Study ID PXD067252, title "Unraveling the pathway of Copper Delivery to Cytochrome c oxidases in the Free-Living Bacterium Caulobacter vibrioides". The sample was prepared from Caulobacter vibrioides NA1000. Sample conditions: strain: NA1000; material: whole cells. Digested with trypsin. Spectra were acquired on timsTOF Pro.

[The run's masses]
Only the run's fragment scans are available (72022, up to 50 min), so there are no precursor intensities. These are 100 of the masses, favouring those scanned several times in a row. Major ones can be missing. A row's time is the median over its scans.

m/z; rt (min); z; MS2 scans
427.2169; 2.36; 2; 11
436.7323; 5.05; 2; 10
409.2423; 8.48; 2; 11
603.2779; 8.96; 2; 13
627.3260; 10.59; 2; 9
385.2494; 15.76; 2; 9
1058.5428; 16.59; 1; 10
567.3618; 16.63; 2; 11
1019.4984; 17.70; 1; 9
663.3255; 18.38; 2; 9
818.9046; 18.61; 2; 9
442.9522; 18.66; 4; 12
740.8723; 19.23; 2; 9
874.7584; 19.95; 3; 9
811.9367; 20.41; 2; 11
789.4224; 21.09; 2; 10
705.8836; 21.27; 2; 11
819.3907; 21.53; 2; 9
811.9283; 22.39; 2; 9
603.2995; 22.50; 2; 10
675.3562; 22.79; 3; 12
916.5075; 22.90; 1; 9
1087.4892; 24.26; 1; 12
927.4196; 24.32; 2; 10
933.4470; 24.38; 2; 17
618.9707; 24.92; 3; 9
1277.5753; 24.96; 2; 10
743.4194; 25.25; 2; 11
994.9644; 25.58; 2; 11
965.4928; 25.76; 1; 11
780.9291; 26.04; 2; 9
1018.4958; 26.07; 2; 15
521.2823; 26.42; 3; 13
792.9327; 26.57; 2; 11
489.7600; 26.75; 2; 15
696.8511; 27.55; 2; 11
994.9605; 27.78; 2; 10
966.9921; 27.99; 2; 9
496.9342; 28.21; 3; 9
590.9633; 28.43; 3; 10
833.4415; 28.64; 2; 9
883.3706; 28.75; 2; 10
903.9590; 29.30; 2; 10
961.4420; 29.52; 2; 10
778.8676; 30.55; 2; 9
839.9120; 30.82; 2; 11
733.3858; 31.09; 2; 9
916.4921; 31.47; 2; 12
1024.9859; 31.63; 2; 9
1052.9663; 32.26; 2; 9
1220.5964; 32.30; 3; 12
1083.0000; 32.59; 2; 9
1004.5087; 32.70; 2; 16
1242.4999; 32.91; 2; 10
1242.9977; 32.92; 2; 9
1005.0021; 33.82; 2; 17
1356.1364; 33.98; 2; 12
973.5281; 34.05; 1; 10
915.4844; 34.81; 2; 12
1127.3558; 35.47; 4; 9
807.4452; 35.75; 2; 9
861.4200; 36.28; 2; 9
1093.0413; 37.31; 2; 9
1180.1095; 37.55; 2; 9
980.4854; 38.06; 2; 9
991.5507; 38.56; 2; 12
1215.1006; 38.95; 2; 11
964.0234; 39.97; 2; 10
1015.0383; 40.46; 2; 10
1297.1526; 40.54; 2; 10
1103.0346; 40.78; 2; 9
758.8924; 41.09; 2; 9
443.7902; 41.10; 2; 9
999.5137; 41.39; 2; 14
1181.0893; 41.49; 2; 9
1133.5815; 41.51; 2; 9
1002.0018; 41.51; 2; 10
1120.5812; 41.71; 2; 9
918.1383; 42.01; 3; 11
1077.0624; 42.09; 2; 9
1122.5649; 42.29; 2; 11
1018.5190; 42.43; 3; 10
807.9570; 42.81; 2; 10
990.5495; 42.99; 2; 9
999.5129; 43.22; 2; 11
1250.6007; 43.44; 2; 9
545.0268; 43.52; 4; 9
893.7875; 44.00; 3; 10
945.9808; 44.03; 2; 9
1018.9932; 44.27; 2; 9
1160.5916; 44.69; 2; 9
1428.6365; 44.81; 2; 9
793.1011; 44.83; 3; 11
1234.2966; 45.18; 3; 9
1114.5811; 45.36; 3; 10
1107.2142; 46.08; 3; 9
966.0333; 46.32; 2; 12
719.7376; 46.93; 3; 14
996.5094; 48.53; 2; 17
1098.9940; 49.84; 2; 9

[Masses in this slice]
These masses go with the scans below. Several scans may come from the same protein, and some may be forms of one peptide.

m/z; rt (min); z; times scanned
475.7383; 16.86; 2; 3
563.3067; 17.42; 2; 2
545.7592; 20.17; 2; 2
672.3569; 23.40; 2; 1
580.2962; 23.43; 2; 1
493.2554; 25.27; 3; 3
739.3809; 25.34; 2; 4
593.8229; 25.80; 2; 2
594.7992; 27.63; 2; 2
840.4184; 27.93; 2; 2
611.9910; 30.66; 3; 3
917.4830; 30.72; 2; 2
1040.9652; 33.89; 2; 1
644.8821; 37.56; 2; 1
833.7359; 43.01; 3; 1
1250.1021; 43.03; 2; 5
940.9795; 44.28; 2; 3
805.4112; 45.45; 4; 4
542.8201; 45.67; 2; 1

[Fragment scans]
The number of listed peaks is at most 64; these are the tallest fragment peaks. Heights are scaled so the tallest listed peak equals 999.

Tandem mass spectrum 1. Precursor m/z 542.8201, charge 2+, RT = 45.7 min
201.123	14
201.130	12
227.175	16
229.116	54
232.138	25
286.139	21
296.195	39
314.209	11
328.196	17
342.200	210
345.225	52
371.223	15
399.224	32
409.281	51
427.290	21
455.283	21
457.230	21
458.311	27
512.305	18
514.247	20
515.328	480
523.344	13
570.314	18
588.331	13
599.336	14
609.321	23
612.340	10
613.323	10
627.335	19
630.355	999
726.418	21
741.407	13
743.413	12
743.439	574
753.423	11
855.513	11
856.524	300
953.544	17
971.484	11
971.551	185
Leading candidate: LDLLDGLIGR
Estimated confidence: 99%
Other possibilities: nothing close
Protein: Metallophosphatase family protein (CCNA_00167, A0A0H3C3X6)
Assigned peaks:
| m/z | ion |
|---|---|
| 630.36 | y6 |
| 743.44 | y7 |
| 515.33 | y5 |
| 856.52 | y8 |
| 342.20 | b3 |
| 971.55 | y9 |
| 229.12 | b2 |
| 345.23 | y3 |
| 399.22 | int LLDG |
| 458.31 | y4 |
| 232.14 | y2 |
| 609.32 | b6-H2O |
| 457.23 | int DLLD |
| 427.29 | a4 |
| 455.28 | b4 |
| 286.14 | int LDG |
| 726.42 | y7-NH3 |
| 627.34 | b6 |
| 570.31 | b5 |
| 328.20 | y3-NH3 |
| 953.54 | y9-H2O |
| 227.18 | int LL |
| 201.12 | a2 |
| 599.34 | a6 |
| 314.21 | a3 |
| 613.32 | y6-NH3 |
| 612.34 | y6-H2O |

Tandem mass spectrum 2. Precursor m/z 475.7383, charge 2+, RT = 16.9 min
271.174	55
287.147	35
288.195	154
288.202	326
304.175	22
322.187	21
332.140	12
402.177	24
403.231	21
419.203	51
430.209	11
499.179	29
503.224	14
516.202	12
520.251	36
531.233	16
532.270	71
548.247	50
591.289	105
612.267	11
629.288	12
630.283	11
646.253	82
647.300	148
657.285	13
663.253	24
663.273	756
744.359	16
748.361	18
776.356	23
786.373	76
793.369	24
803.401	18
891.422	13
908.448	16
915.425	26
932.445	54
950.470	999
Leading candidate: FRDEDLR
Estimated confidence: 99%
Other possibilities: nothing close
Protein: Aspartate--tRNA(Asp/Asn) ligase (aspS, Q9A734)
Assigned peaks:
| m/z | ion |
|---|---|
| 950.47 | p |
| 663.27 | b5 |
| 288.20 | y2 |
| 647.30 | y5 |
| 646.25 | b5-NH3 |
| 786.37 | y6-NH3 |
| 532.27 | y4 |
| 271.17 | y2-NH3 |
| 419.20 | b3 |
| 548.25 | b4 |
| 520.25 | a4 |
| 287.15 | b2-NH3 |
| 402.18 | b3-NH3 |
| 776.36 | b6 |
| 304.18 | b2 |
| 403.23 | y3 |
| 803.40 | y6 |
| 748.36 | a6 |
| 516.20 | int RDED |
| 629.29 | y5-H2O |
| 332.14 | b5++ |

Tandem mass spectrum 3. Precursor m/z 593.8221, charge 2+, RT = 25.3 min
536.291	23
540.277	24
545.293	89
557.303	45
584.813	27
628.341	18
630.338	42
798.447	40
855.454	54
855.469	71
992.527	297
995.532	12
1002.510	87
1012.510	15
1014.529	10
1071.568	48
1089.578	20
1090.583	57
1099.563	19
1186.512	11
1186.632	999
Leading candidate: PPHGGLAPGIDR
Estimated confidence: 99%
Other possibilities: nothing close
Protein: Aspartate--tRNA(Asp/Asn) ligase (aspS, Q9A734)
Assigned peaks:
| m/z | ion |
|---|---|
| 1186.63 | p |
| 992.53 | y10 |
| 545.29 | y11++ |
| 855.47 | y9 |
| 1071.57 | y11-H2O |
| 557.30 | y5 |
| 630.34 | b7 |
| 798.45 | y8 |
| 584.81 | p-H2O++ |
| 540.28 | y5-NH3 |
| 536.29 | y11-H2O++ |
| 1089.58 | y11 |
| 628.34 | y6 |

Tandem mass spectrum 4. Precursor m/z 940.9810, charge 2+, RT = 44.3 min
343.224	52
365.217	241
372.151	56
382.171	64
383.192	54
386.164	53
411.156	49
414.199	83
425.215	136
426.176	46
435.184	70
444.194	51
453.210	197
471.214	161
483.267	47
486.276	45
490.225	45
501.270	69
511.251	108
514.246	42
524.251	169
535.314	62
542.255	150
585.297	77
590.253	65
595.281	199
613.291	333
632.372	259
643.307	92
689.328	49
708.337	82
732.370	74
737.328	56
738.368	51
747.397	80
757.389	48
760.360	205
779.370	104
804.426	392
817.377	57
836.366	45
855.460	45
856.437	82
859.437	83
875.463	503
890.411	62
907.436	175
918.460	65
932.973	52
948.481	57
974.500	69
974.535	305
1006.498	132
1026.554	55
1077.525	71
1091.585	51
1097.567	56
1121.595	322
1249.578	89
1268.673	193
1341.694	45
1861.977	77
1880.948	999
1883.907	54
Leading candidate: GLGAGDAAFFVAGDPAVFAK
Estimated confidence: 99%
Other possibilities: nothing close
Protein: Aspartate--tRNA(Asp/Asn) ligase (aspS, Q9A734)
Assigned peaks:
| m/z | ion |
|---|---|
| 1880.95 | p |
| 875.46 | y9 |
| 804.43 | y8 |
| 613.29 | b8 |
| 1121.60 | y11 |
| 974.54 | y10 |
| 632.37 | y6 |
| 365.22 | y3 |
| 760.36 | b9 |
| 595.28 | b8-H2O |
| 453.21 | b6-H2O |
| 1268.67 | y12 |
| 907.44 | b10 |
| 524.25 | b7-H2O |
| 471.21 | b6 |
| 542.26 | b7 |
| 1006.50 | b11 |
| 1249.58 | b14 |
| 747.40 | y7 |
| 585.30 | a8 |
| 732.37 | a9 |
| 1077.53 | b12 |
| 535.31 | y5 |
| 383.19 | int DPAV |

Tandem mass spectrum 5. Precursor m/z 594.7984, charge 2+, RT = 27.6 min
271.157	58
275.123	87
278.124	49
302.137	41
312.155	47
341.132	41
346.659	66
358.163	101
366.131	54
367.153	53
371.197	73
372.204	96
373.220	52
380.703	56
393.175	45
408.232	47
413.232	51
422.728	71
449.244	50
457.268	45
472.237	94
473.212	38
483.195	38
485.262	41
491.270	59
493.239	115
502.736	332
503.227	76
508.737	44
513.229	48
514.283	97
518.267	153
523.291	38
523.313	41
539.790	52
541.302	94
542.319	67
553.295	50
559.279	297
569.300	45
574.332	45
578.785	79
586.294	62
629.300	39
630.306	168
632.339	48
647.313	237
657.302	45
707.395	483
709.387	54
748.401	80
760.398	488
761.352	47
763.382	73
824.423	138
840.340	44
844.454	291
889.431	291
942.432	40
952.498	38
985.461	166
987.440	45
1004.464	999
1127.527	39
Leading candidate: ALN(+0.98)ELEFSHK
Estimated confidence: 99%
Other possibilities: nothing close
Protein: Large ribosomal subunit protein uL22 (rplV, Q9A8U8)
Assigned peaks:
| m/z | ion |
|---|---|
| 1004.46 | y8 |
| 760.40 | y6 |
| 502.74 | y8++ |
| 559.28 | y9++ |
| 889.43 | y7 |
| 647.31 | y5 |
| 518.27 | y4 |
| 358.16 | int LN(+0.98)E |
| 371.20 | y3 |
| 380.70 | y6++ |
| 513.23 | b9-NH3++ |
| 987.44 | y8-NH3 |
| 629.30 | y5-H2O |

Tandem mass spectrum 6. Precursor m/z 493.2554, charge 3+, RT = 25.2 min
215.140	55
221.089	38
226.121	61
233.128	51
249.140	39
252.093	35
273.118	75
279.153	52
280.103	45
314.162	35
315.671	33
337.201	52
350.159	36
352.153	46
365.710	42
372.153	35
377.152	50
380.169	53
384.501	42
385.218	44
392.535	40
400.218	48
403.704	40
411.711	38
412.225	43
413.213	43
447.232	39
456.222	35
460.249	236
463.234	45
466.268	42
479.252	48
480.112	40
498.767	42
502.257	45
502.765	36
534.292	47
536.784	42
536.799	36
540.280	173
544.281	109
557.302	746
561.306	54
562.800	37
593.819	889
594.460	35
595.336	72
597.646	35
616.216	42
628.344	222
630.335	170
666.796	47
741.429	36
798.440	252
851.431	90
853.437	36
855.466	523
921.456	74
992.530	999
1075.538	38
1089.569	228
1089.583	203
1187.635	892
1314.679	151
Against scan 3, the neutral mass is about 291.11 Da heavier. Recurring here: that scan's y5, y6, y8, y9, y10 and y11. Shifted by that mass: that scan's b7 to 921.46 (b10 here).
Leading candidate: YGAPPHGGLAPGIDR
Estimated confidence: 99%
Other possibilities: nothing close
Protein: Aspartate--tRNA(Asp/Asn) ligase (aspS, Q9A734)
Assigned peaks:
| m/z | ion |
|---|---|
| 992.53 | y10 |
| 593.82 | y12++ |
| 557.30 | y5 |
| 855.47 | y9 |
| 798.44 | y8 |
| 460.25 | y4 |
| 628.34 | y6 |
| 1089.58 | y11 |
| 540.28 | y5-NH3 |
| 1314.68 | y14 |
| 273.12 | y2-NH3 |
| 921.46 | b10 |
| 279.15 | y5++ |
| 385.22 | y3-H2O |
| 536.78 | y11-NH3++ |
| 221.09 | b2 |
| 1075.54 | b12 |
| 741.43 | y7 |

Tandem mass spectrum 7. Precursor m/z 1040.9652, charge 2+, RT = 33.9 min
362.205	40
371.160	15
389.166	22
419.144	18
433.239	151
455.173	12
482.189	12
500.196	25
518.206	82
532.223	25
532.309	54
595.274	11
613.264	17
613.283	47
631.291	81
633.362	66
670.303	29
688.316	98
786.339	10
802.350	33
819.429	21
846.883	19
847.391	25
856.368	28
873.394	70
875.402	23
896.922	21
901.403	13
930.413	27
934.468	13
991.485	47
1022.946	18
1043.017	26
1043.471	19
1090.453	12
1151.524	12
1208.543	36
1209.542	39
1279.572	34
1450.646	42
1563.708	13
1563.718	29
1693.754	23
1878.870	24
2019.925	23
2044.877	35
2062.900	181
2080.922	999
Leading candidate: SDSVELGNAGC(+57.02)GDWTVANTK
Estimated confidence: 99%
Other possibilities: nothing close
Protein: Putative auto-transporter adhesin head GIN domain-containing protein (CCNA_01303, A0A0H3C707)
Assigned peaks:
| m/z | ion |
|---|---|
| 2080.92 | p |
| 433.24 | y4 |
| 688.32 | b7 |
| 518.21 | b5 |
| 631.29 | b6 |
| 873.39 | b9 |
| 633.36 | y6 |
| 532.31 | y5 |
| 613.28 | b6-H2O |
| 991.49 | y9 |
| 1450.65 | y14 |
| 362.21 | y3 |
| 1209.54 | y11 isotope |
| 1208.54 | y11 |
| 1279.57 | y12 |
| 802.35 | b8 |
| 670.30 | b7-H2O |
| 1563.72 | y15 |
| 856.37 | b9-NH3 |
| 930.41 | b10 |
| 500.20 | b5-H2O |
| 847.39 | y16++ isotope |
| 1878.87 | y18 |
| 389.17 | b4 |
| 819.43 | y7 |
| 846.88 | y16++ |
| 371.16 | b4-H2O |
| 934.47 | y8 |
| 1151.52 | y10 |
| 1090.45 | b11 |

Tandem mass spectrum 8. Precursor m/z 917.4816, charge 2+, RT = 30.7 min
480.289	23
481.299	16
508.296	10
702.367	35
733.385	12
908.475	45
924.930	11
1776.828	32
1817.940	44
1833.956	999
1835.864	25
Leading candidate: ATVVHGHTPVEEVFVGR
Estimated confidence: 60%
Other possibilities: none of these, 40%
Protein: Metallophosphatase family protein (CCNA_00167, A0A0H3C3X6), if the peptide is right
Assigned peaks:
| m/z | ion |
|---|---|
| 1833.96 | p |
| 908.48 | p-H2O++ |
| 702.37 | b7 |
| 480.29 | a5 |
| 508.30 | b5 |

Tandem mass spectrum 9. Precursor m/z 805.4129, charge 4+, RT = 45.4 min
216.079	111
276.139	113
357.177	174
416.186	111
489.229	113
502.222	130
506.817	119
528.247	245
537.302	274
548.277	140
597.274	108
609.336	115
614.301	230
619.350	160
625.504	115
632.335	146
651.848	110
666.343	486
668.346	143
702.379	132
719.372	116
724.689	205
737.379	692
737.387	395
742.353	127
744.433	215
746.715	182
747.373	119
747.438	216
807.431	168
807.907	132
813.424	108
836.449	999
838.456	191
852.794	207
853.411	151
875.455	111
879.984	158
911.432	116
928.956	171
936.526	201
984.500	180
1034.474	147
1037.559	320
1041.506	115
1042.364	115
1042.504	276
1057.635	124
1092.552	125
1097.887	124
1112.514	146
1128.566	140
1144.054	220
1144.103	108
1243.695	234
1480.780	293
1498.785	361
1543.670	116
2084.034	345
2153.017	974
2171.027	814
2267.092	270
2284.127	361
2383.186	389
Leading candidate: KALYSAISNAENNHNLDIDSLVVAEAYVGK
Estimated confidence: 90%
Other possibilities: nothing close
Protein: Large ribosomal subunit protein uL22 (rplV, Q9A8U8)
Assigned peaks:
| m/z | ion |
|---|---|
| 836.45 | y8 |
| 2153.02 | b20-H2O |
| 2171.03 | b20 |
| 666.34 | y6 |
| 737.39 | y7 |
| 2383.19 | b22 |
| 2284.13 | b21 |
| 1042.50 | b19++ |
| 537.30 | y5 |
| 2267.09 | b21-NH3 |
| 747.44 | b7 |
| 719.37 | y7-H2O |

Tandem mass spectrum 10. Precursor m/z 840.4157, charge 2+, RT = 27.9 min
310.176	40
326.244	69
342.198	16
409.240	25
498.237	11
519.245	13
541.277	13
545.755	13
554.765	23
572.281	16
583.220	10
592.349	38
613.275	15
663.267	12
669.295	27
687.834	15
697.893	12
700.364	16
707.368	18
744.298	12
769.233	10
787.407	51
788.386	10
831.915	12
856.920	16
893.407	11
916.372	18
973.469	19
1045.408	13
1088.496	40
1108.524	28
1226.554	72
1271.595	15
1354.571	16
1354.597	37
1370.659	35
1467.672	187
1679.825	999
Leading candidate: LVIEHDDASGAYVYK
Estimated confidence: 99%
Other possibilities: nothing close
Protein: FlaG superfamily protein (CCNA_01529, A0A0H3C860)
Assigned peaks:
| m/z | ion |
|---|---|
| 1679.83 | p |
| 1467.67 | y13 |
| 326.24 | b3 |
| 787.41 | y7 |
| 310.18 | y2 |
| 1088.50 | y10 |
| 592.35 | b5 |
| 1354.60 | y12 |
| 1370.66 | b13 |
| 1108.52 | b11 |
| 669.30 | y12-NH3++ |
| 409.24 | y3 |
| 554.77 | b11++ |
| 973.47 | y9 |
| 707.37 | b6 |
| 700.36 | y6 |
| 613.28 | y11++ |
| 1271.60 | b12 |
| 545.76 | b11-H2O++ |
| 519.25 | b10++ |
| 831.92 | p-NH3++ |

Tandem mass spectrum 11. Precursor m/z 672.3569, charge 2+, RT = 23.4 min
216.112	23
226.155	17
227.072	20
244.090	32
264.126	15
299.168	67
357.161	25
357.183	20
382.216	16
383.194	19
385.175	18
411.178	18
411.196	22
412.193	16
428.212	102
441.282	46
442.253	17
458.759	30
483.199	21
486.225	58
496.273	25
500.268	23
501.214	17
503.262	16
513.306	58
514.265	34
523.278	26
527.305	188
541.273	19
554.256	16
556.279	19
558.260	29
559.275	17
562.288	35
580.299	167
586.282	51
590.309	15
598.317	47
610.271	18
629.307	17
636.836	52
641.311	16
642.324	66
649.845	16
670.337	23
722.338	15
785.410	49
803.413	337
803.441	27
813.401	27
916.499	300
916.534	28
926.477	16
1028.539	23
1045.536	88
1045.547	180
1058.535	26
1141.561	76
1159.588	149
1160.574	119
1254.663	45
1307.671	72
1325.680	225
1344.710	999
Relative to scan 5, the neutral mass is about 155.12 Da heavier. Moved by the same mass, divided by the ion's charge: scan 5's y8 to 1159.59 (y9 here), y8++ to 580.30 (y9++ here), y9++ to 636.84 (y10++ here).
Leading candidate: ALNELEFSHKR
Estimated confidence: 99%
Other possibilities: nothing close
Protein: Large ribosomal subunit protein uL22 (rplV, Q9A8U8)
Assigned peaks:
| m/z | ion |
|---|---|
| 803.41 | y6 |
| 916.50 | y7 |
| 527.31 | y4 |
| 1045.55 | y8 |
| 580.30 | y9++ |
| 1159.59 | y9 |
| 428.21 | b4 |
| 1141.56 | y9-H2O |
| 299.17 | b3 |
| 636.84 | y10++ |
| 785.41 | y6-H2O |
| 1254.66 | y10-H2O |
| 514.27 | y8-H2O++ |
| 458.76 | y7++ |
| 523.28 | y8++ |
| 670.34 | b6 |

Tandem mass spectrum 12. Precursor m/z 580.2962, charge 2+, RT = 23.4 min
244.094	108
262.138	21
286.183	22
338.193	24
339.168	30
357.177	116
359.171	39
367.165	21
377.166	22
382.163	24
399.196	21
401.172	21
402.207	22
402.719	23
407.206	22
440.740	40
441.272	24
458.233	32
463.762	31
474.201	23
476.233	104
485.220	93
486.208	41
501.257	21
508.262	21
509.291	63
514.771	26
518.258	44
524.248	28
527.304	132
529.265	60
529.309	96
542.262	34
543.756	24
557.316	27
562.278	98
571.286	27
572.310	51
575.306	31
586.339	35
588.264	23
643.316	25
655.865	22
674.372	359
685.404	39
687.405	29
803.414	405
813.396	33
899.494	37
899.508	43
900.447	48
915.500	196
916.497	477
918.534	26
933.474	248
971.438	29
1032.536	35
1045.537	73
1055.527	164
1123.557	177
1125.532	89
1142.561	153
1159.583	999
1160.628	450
Compared with scan 11, this peptide measures about 184.12 Da lighter. The peaks in common include scan 11's y4, y6, y7 and y8. Moved by the same mass: scan 11's b4 to 244.09 (b2 here).
Leading candidate: NELEFSHKR
Estimated confidence: 99%
Other possibilities: nothing close
Protein: Large ribosomal subunit protein uL22 (rplV, Q9A8U8)
Assigned peaks:
| m/z | ion |
|---|---|
| 1159.58 | p |
| 916.50 | y7 |
| 803.41 | y6 |
| 674.37 | y5 |
| 527.30 | y4 |
| 357.18 | b3 |
| 244.09 | b2 |
| 1045.54 | y8 |
| 509.29 | y4-H2O |
| 339.17 | b3-H2O |
| 571.29 | p-H2O++ |
| 402.21 | y6++ |
| 286.18 | y2-NH3 |

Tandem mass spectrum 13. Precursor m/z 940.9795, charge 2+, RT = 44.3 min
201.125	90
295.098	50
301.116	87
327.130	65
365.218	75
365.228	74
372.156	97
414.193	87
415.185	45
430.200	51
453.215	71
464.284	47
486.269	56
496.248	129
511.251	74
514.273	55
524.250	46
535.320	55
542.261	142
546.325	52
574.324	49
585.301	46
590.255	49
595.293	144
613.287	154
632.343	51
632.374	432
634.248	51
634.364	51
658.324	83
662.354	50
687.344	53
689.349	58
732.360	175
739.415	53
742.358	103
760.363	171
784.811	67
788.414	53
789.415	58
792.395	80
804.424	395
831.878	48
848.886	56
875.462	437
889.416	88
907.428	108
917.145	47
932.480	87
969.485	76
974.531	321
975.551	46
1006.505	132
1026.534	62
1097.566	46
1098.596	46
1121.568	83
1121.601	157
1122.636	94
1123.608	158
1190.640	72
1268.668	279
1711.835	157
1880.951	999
Same precursor as scan 4 and at about the same time. Recurring here: scan 4's y3, y5, y6, y8, y9, y10, y11 and y12.
Leading candidate: GLGAGDAAFFVAGDPAVFAK
Estimated confidence: 99%
Other possibilities: nothing close
Protein: Aspartate--tRNA(Asp/Asn) ligase (aspS, Q9A734)
Assigned peaks:
| m/z | ion |
|---|---|
| 1880.95 | p |
| 875.46 | y9 |
| 632.37 | y6 |
| 804.42 | y8 |
| 974.53 | y10 |
| 1268.67 | y12 |
| 760.36 | b9 |
| 1121.60 | y11 |
| 613.29 | b8 |
| 595.29 | b8-H2O |
| 542.26 | b7 |
| 1006.51 | b11 |
| 907.43 | b10 |
| 742.36 | b9-H2O |
| 201.13 | y2-NH3 |
| 889.42 | b10-H2O |
| 301.12 | int GAGD |
| 932.48 | p-NH3++ |
| 365.22 | y3 |
| 453.22 | b6-H2O |
| 486.27 | int PAVFA |
| 535.32 | y5 |
| 464.28 | y4 |
| 524.25 | b7-H2O |
| 585.30 | a8 |

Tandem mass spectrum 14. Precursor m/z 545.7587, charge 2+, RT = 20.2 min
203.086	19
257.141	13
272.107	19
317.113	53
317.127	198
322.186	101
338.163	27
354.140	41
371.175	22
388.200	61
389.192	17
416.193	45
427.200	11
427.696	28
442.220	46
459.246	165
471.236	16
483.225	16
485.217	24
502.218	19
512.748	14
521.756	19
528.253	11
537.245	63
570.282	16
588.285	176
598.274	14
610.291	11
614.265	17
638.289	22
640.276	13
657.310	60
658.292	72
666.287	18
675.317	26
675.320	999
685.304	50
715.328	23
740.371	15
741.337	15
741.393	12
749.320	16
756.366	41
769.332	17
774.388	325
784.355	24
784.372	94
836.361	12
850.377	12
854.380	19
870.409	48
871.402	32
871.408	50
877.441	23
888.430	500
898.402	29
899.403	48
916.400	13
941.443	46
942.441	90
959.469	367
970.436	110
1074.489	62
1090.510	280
Leading candidate: MANVSEHFR
Estimated confidence: 99%
Other possibilities: nothing close
Protein: Aspartate--tRNA(Asp/Asn) ligase (aspS, Q9A734)
Assigned peaks:
| m/z | ion |
|---|---|
| 675.32 | y5 |
| 888.43 | y7 |
| 959.47 | y8 |
| 774.39 | y6 |
| 1090.51 | p |
| 317.13 | b3 |
| 588.29 | y4 |
| 459.25 | y3 |
| 322.19 | y2 |
| 942.44 | y8-NH3 |
| 658.29 | y5-NH3 |
| 537.25 | p-NH3++ |
| 388.20 | a4 |
| 657.31 | y5-H2O |
| 871.41 | y7-NH3 |
| 870.41 | y7-H2O |
| 442.22 | y3-NH3 |
| 416.19 | b4 |
| 354.14 | int SEH |
| 338.16 | y5++ |
| 485.22 | b5-H2O |
| 203.09 | b2 |
| 614.27 | b6-H2O |
| 769.33 | b7 |
| 570.28 | y4-H2O |
| 471.24 | y8-H2O++ |
| 741.34 | a7 |
| 916.40 | b8 |

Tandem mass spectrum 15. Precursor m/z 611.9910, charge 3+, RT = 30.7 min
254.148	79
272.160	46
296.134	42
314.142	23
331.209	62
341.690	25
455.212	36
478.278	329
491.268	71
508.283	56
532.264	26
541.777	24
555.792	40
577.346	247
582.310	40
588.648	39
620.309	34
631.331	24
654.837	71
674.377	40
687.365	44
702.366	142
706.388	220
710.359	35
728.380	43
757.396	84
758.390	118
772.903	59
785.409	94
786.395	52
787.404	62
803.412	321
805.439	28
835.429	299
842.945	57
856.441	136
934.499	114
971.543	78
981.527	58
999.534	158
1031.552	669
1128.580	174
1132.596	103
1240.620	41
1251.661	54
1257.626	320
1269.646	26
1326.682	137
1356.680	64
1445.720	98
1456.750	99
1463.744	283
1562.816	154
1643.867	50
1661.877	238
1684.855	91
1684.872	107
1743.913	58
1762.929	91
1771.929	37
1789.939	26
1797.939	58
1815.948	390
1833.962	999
Leading candidate: ATVVHGHTPVEEVFVGR
Estimated confidence: 99%
Other possibilities: nothing close
Protein: Metallophosphatase family protein (CCNA_00167, A0A0H3C3X6)
Assigned peaks:
| m/z | ion |
|---|---|
| 1833.96 | p |
| 1031.55 | y9 |
| 478.28 | y4 |
| 803.41 | b8 |
| 1257.63 | b12 |
| 835.43 | y7 |
| 1463.74 | y13 |
| 577.35 | y5 |
| 1661.88 | y15 |
| 706.39 | y6 |
| 1128.58 | b11 |
| 999.53 | b10 |
| 1562.82 | y14 |
| 702.37 | b7 |
| 1326.68 | y12 |
| 934.50 | y8 |
| 1132.60 | y10 |
| 1445.72 | y13-H2O |
| 785.41 | b8-H2O |
| 1762.93 | y16 |
| 254.15 | b3-H2O |
| 971.54 | a10 |
| 491.27 | b10-H2O++ |
| 654.84 | y12-H2O++ |
| 1356.68 | b13 |
| 331.21 | y3 |
| 772.90 | y14-H2O++ |
| 981.53 | b10-H2O |
| 508.28 | b5 |
| 1251.66 | y11-H2O |
| 1643.87 | y15-H2O |
| 272.16 | b3 |
| 296.13 | int GHT |
| 555.79 | b11-H2O++ |
| 674.38 | a7 |
| 455.21 | int PVEE |
| 620.31 | b12-H2O++ |
| 1269.65 | y11 |

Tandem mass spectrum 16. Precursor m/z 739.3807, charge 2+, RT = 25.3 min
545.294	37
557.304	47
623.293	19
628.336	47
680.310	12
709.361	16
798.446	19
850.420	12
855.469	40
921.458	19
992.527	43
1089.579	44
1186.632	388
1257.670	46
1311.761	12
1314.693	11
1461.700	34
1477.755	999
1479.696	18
The same neutral mass as scan 6, in a different charge state and at about the same time. The peaks in common include that scan's b10, y5, y6, y8, y9, y10, y11 and y14.
Leading candidate: YGAPPHGGLAPGIDR
Estimated confidence: 99%
Other possibilities: nothing close
Protein: Aspartate--tRNA(Asp/Asn) ligase (aspS, Q9A734)
Assigned peaks:
| m/z | ion |
|---|---|
| 1477.76 | p |
| 1186.63 | y12 |
| 628.34 | y6 |
| 557.30 | y5 |
| 1257.67 | y13 |
| 1089.58 | y11 |
| 992.53 | y10 |
| 855.47 | y9 |
| 545.29 | y11++ |
| 623.29 | b6 |
| 921.46 | b10 |
| 798.45 | y8 |
| 850.42 | b9 |
| 680.31 | b7 |
| 1314.69 | y14 |

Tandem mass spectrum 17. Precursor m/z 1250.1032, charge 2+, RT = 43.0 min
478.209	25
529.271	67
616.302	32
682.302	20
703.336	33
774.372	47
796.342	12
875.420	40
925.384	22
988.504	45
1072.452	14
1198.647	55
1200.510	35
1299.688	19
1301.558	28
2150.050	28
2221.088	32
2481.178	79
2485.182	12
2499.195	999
Leading candidate: MFAQGFNEFQTPILTASSPEGAR
Estimated confidence: 99%
Other possibilities: nothing close
Protein: Aspartate--tRNA(Asp/Asn) ligase (aspS, Q9A734)
Assigned peaks:
| m/z | ion |
|---|---|
| 2499.20 | p |
| 529.27 | y5 |
| 1198.65 | y12 |
| 774.37 | y8 |
| 988.50 | y10 |
| 875.42 | y9 |
| 1200.51 | b10 |
| 703.34 | y7 |
| 2221.09 | y21 |
| 616.30 | y6 |
| 2150.05 | y20 |
| 1301.56 | b11 |
| 478.21 | b4 |
| 925.38 | b8 |
| 682.30 | b6 |
| 1299.69 | y13 |
| 1072.45 | b9 |
| 796.34 | b7 |

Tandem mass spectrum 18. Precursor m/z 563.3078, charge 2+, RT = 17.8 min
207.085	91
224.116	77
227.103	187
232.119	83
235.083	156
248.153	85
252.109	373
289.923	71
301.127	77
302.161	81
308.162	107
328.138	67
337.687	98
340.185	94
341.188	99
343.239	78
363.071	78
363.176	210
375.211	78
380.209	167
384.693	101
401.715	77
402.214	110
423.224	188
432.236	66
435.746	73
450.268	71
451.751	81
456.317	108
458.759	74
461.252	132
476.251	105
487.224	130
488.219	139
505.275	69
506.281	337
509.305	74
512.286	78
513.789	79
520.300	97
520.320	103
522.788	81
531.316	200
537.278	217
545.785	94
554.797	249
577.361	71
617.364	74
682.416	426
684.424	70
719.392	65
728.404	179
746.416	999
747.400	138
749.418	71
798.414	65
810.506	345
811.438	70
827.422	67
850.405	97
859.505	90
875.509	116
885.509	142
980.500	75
Leading candidate: NHKPEIM(+15.99)LK
Estimated confidence: 99%
Other possibilities: nothing close
Protein: Aspartate--tRNA(Asp/Asn) ligase (aspS, Q9A734)
Assigned peaks:
| m/z | ion |
|---|---|
| 746.42 | y6 |
| 682.42 | y6-CH4SO |
| 252.11 | b2 |
| 506.28 | y8++ |
| 554.80 | p-NH3++ |
| 363.18 | b3-NH3 |
| 728.40 | y6-H2O |
| 380.21 | b3 |
| 235.08 | b2-NH3 |
| 487.22 | int PEIM(+15.99) |
| 520.32 | y4 |
| 343.24 | y3-CH4SO |
| 224.12 | a2 |
| 719.39 | b6 |

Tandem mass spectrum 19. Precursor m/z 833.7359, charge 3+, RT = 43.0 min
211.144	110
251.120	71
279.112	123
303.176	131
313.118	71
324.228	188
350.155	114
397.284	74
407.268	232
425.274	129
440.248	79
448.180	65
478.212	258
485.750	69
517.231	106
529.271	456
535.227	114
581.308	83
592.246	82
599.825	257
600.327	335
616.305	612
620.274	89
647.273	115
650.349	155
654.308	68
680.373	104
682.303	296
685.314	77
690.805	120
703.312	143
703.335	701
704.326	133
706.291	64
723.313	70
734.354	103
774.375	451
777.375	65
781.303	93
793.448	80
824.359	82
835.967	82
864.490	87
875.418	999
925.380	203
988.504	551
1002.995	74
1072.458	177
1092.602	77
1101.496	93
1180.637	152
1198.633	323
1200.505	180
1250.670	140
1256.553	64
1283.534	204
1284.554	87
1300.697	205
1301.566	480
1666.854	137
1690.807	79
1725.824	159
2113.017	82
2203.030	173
The same neutral mass as scan 17, at another charge and at about the same time. Recurring here: scan 17's b11, y5, y6, y7, y8, y9, y10 and y12.
Leading candidate: MFAQGFNEFQTPILTASSPEGAR
Estimated confidence: 99%
Other possibilities: nothing close
Protein: Aspartate--tRNA(Asp/Asn) ligase (aspS, Q9A734)
Assigned peaks:
| m/z | ion |
|---|---|
| 875.42 | y9 |
| 703.34 | y7 |
| 616.31 | y6 |
| 988.50 | y10 |
| 1301.57 | b11 |
| 529.27 | y5 |
| 774.38 | y8 |
| 600.33 | y12++ isotope |
| 1198.63 | y12 |
| 682.30 | b6 |
| 478.21 | b4 |
| 599.83 | y12++ |
| 1283.53 | b11-H2O |
| 925.38 | b8 |
| 324.23 | int PIL |
| 1200.51 | b10 |
| 1072.46 | b9 |
| 1725.82 | b15 |
| 650.35 | y13++ |
| 1180.64 | y12-H2O |
| 303.18 | y3 |
| 425.27 | int TPIL |
| 279.11 | b2 |
| 535.23 | b5 |
| 350.16 | b3 |
| 211.14 | int PI |
| 517.23 | b5-H2O |
| 1284.55 | b11-NH3 |
| 440.25 | int QTPI |
| 685.31 | y7-H2O |
| 1003.00 | y19-NH3++ |
| 251.12 | a2 |
| 485.75 | y10-H2O++ |
| 654.31 | a6 |
| 448.18 | int GFNE |

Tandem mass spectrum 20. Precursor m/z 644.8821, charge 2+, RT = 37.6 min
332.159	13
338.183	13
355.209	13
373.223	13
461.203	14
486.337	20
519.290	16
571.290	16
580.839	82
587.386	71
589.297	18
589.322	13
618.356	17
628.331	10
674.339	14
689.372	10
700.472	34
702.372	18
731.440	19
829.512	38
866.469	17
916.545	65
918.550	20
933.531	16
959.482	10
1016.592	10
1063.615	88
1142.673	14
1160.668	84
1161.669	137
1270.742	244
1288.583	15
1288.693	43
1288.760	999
Leading candidate: KPFSEITIVVR
Estimated confidence: 99%
Other possibilities: nothing close
Protein: Large ribosomal subunit protein uL22 (rplV, Q9A8U8)
Assigned peaks:
| m/z | ion |
|---|---|
| 1288.76 | p |
| 1063.62 | y9 |
| 1160.67 | y10 |
| 580.84 | y10++ |
| 587.39 | y5 |
| 916.55 | y8 |
| 829.51 | y7 |
| 700.47 | y6 |
| 486.34 | y4 |
| 702.37 | b6 |
| 589.30 | b5 |
| 571.29 | b5-H2O |
| 461.20 | int PFSE |
| 355.21 | b3-H2O |
| 332.16 | int PFS |
| 373.22 | b3 |

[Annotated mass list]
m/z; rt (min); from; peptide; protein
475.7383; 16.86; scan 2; FRDEDLR; aspS
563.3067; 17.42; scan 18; NHKPEIM(+15.99)LK; aspS
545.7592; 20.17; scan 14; MANVSEHFR; aspS
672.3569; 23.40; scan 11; ALNELEFSHKR; rplV
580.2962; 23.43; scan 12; NELEFSHKR; rplV
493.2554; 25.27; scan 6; YGAPPHGGLAPGIDR; aspS
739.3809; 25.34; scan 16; YGAPPHGGLAPGIDR; aspS
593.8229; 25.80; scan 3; PPHGGLAPGIDR; aspS
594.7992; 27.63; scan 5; ALN(+0.98)ELEFSHK; rplV
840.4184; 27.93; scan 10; LVIEHDDASGAYVYK; FlaG superfamily protein (A0A0H3C860)
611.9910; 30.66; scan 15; ATVVHGHTPVEEVFVGR; Metallophosphatase family protein (A0A0H3C3X6)
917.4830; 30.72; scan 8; ATVVHGHTPVEEVFVGR (uncertain); Metallophosphatase family protein (A0A0H3C3X6), if the peptide is right
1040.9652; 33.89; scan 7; SDSVELGNAGC(+57.02)GDWTVANTK; Putative auto-transporter adhesin head GIN domain-containing protein (A0A0H3C707)
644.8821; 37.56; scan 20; KPFSEITIVVR; rplV
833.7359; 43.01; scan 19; MFAQGFNEFQTPILTASSPEGAR; aspS
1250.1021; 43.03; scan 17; MFAQGFNEFQTPILTASSPEGAR; aspS
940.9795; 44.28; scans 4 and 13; GLGAGDAAFFVAGDPAVFAK; aspS
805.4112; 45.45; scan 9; KALYSAISNAENNHNLDIDSLVVAEAYVGK; rplV
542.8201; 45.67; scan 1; LDLLDGLIGR; Metallophosphatase family protein (A0A0H3C3X6)

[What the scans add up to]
- Scans 1 and 15: 2 peptides of Metallophosphatase family protein (CCNA_00167, A0A0H3C3X6). These scans cover residues 40-49 and 217-233 of its 269 residues. Scan 8 may belong here too.
- Scans 2, 3, 4, 6, 13, 14, 16, 17, 18 and 19: 7 peptides of Aspartate--tRNA(Asp/Asn) ligase (aspS, Q9A734). These scans cover residues 156-178, 220-226, 316-324, 404-423, 510-518 and 543-557 of its 609 residues.
- Scans 5, 9, 11, 12 and 20: 5 peptides of Large ribosomal subunit protein uL22 (rplV, Q9A8U8). These scans cover residues 44-54, 61-90 and 110-120 of its 126 residues.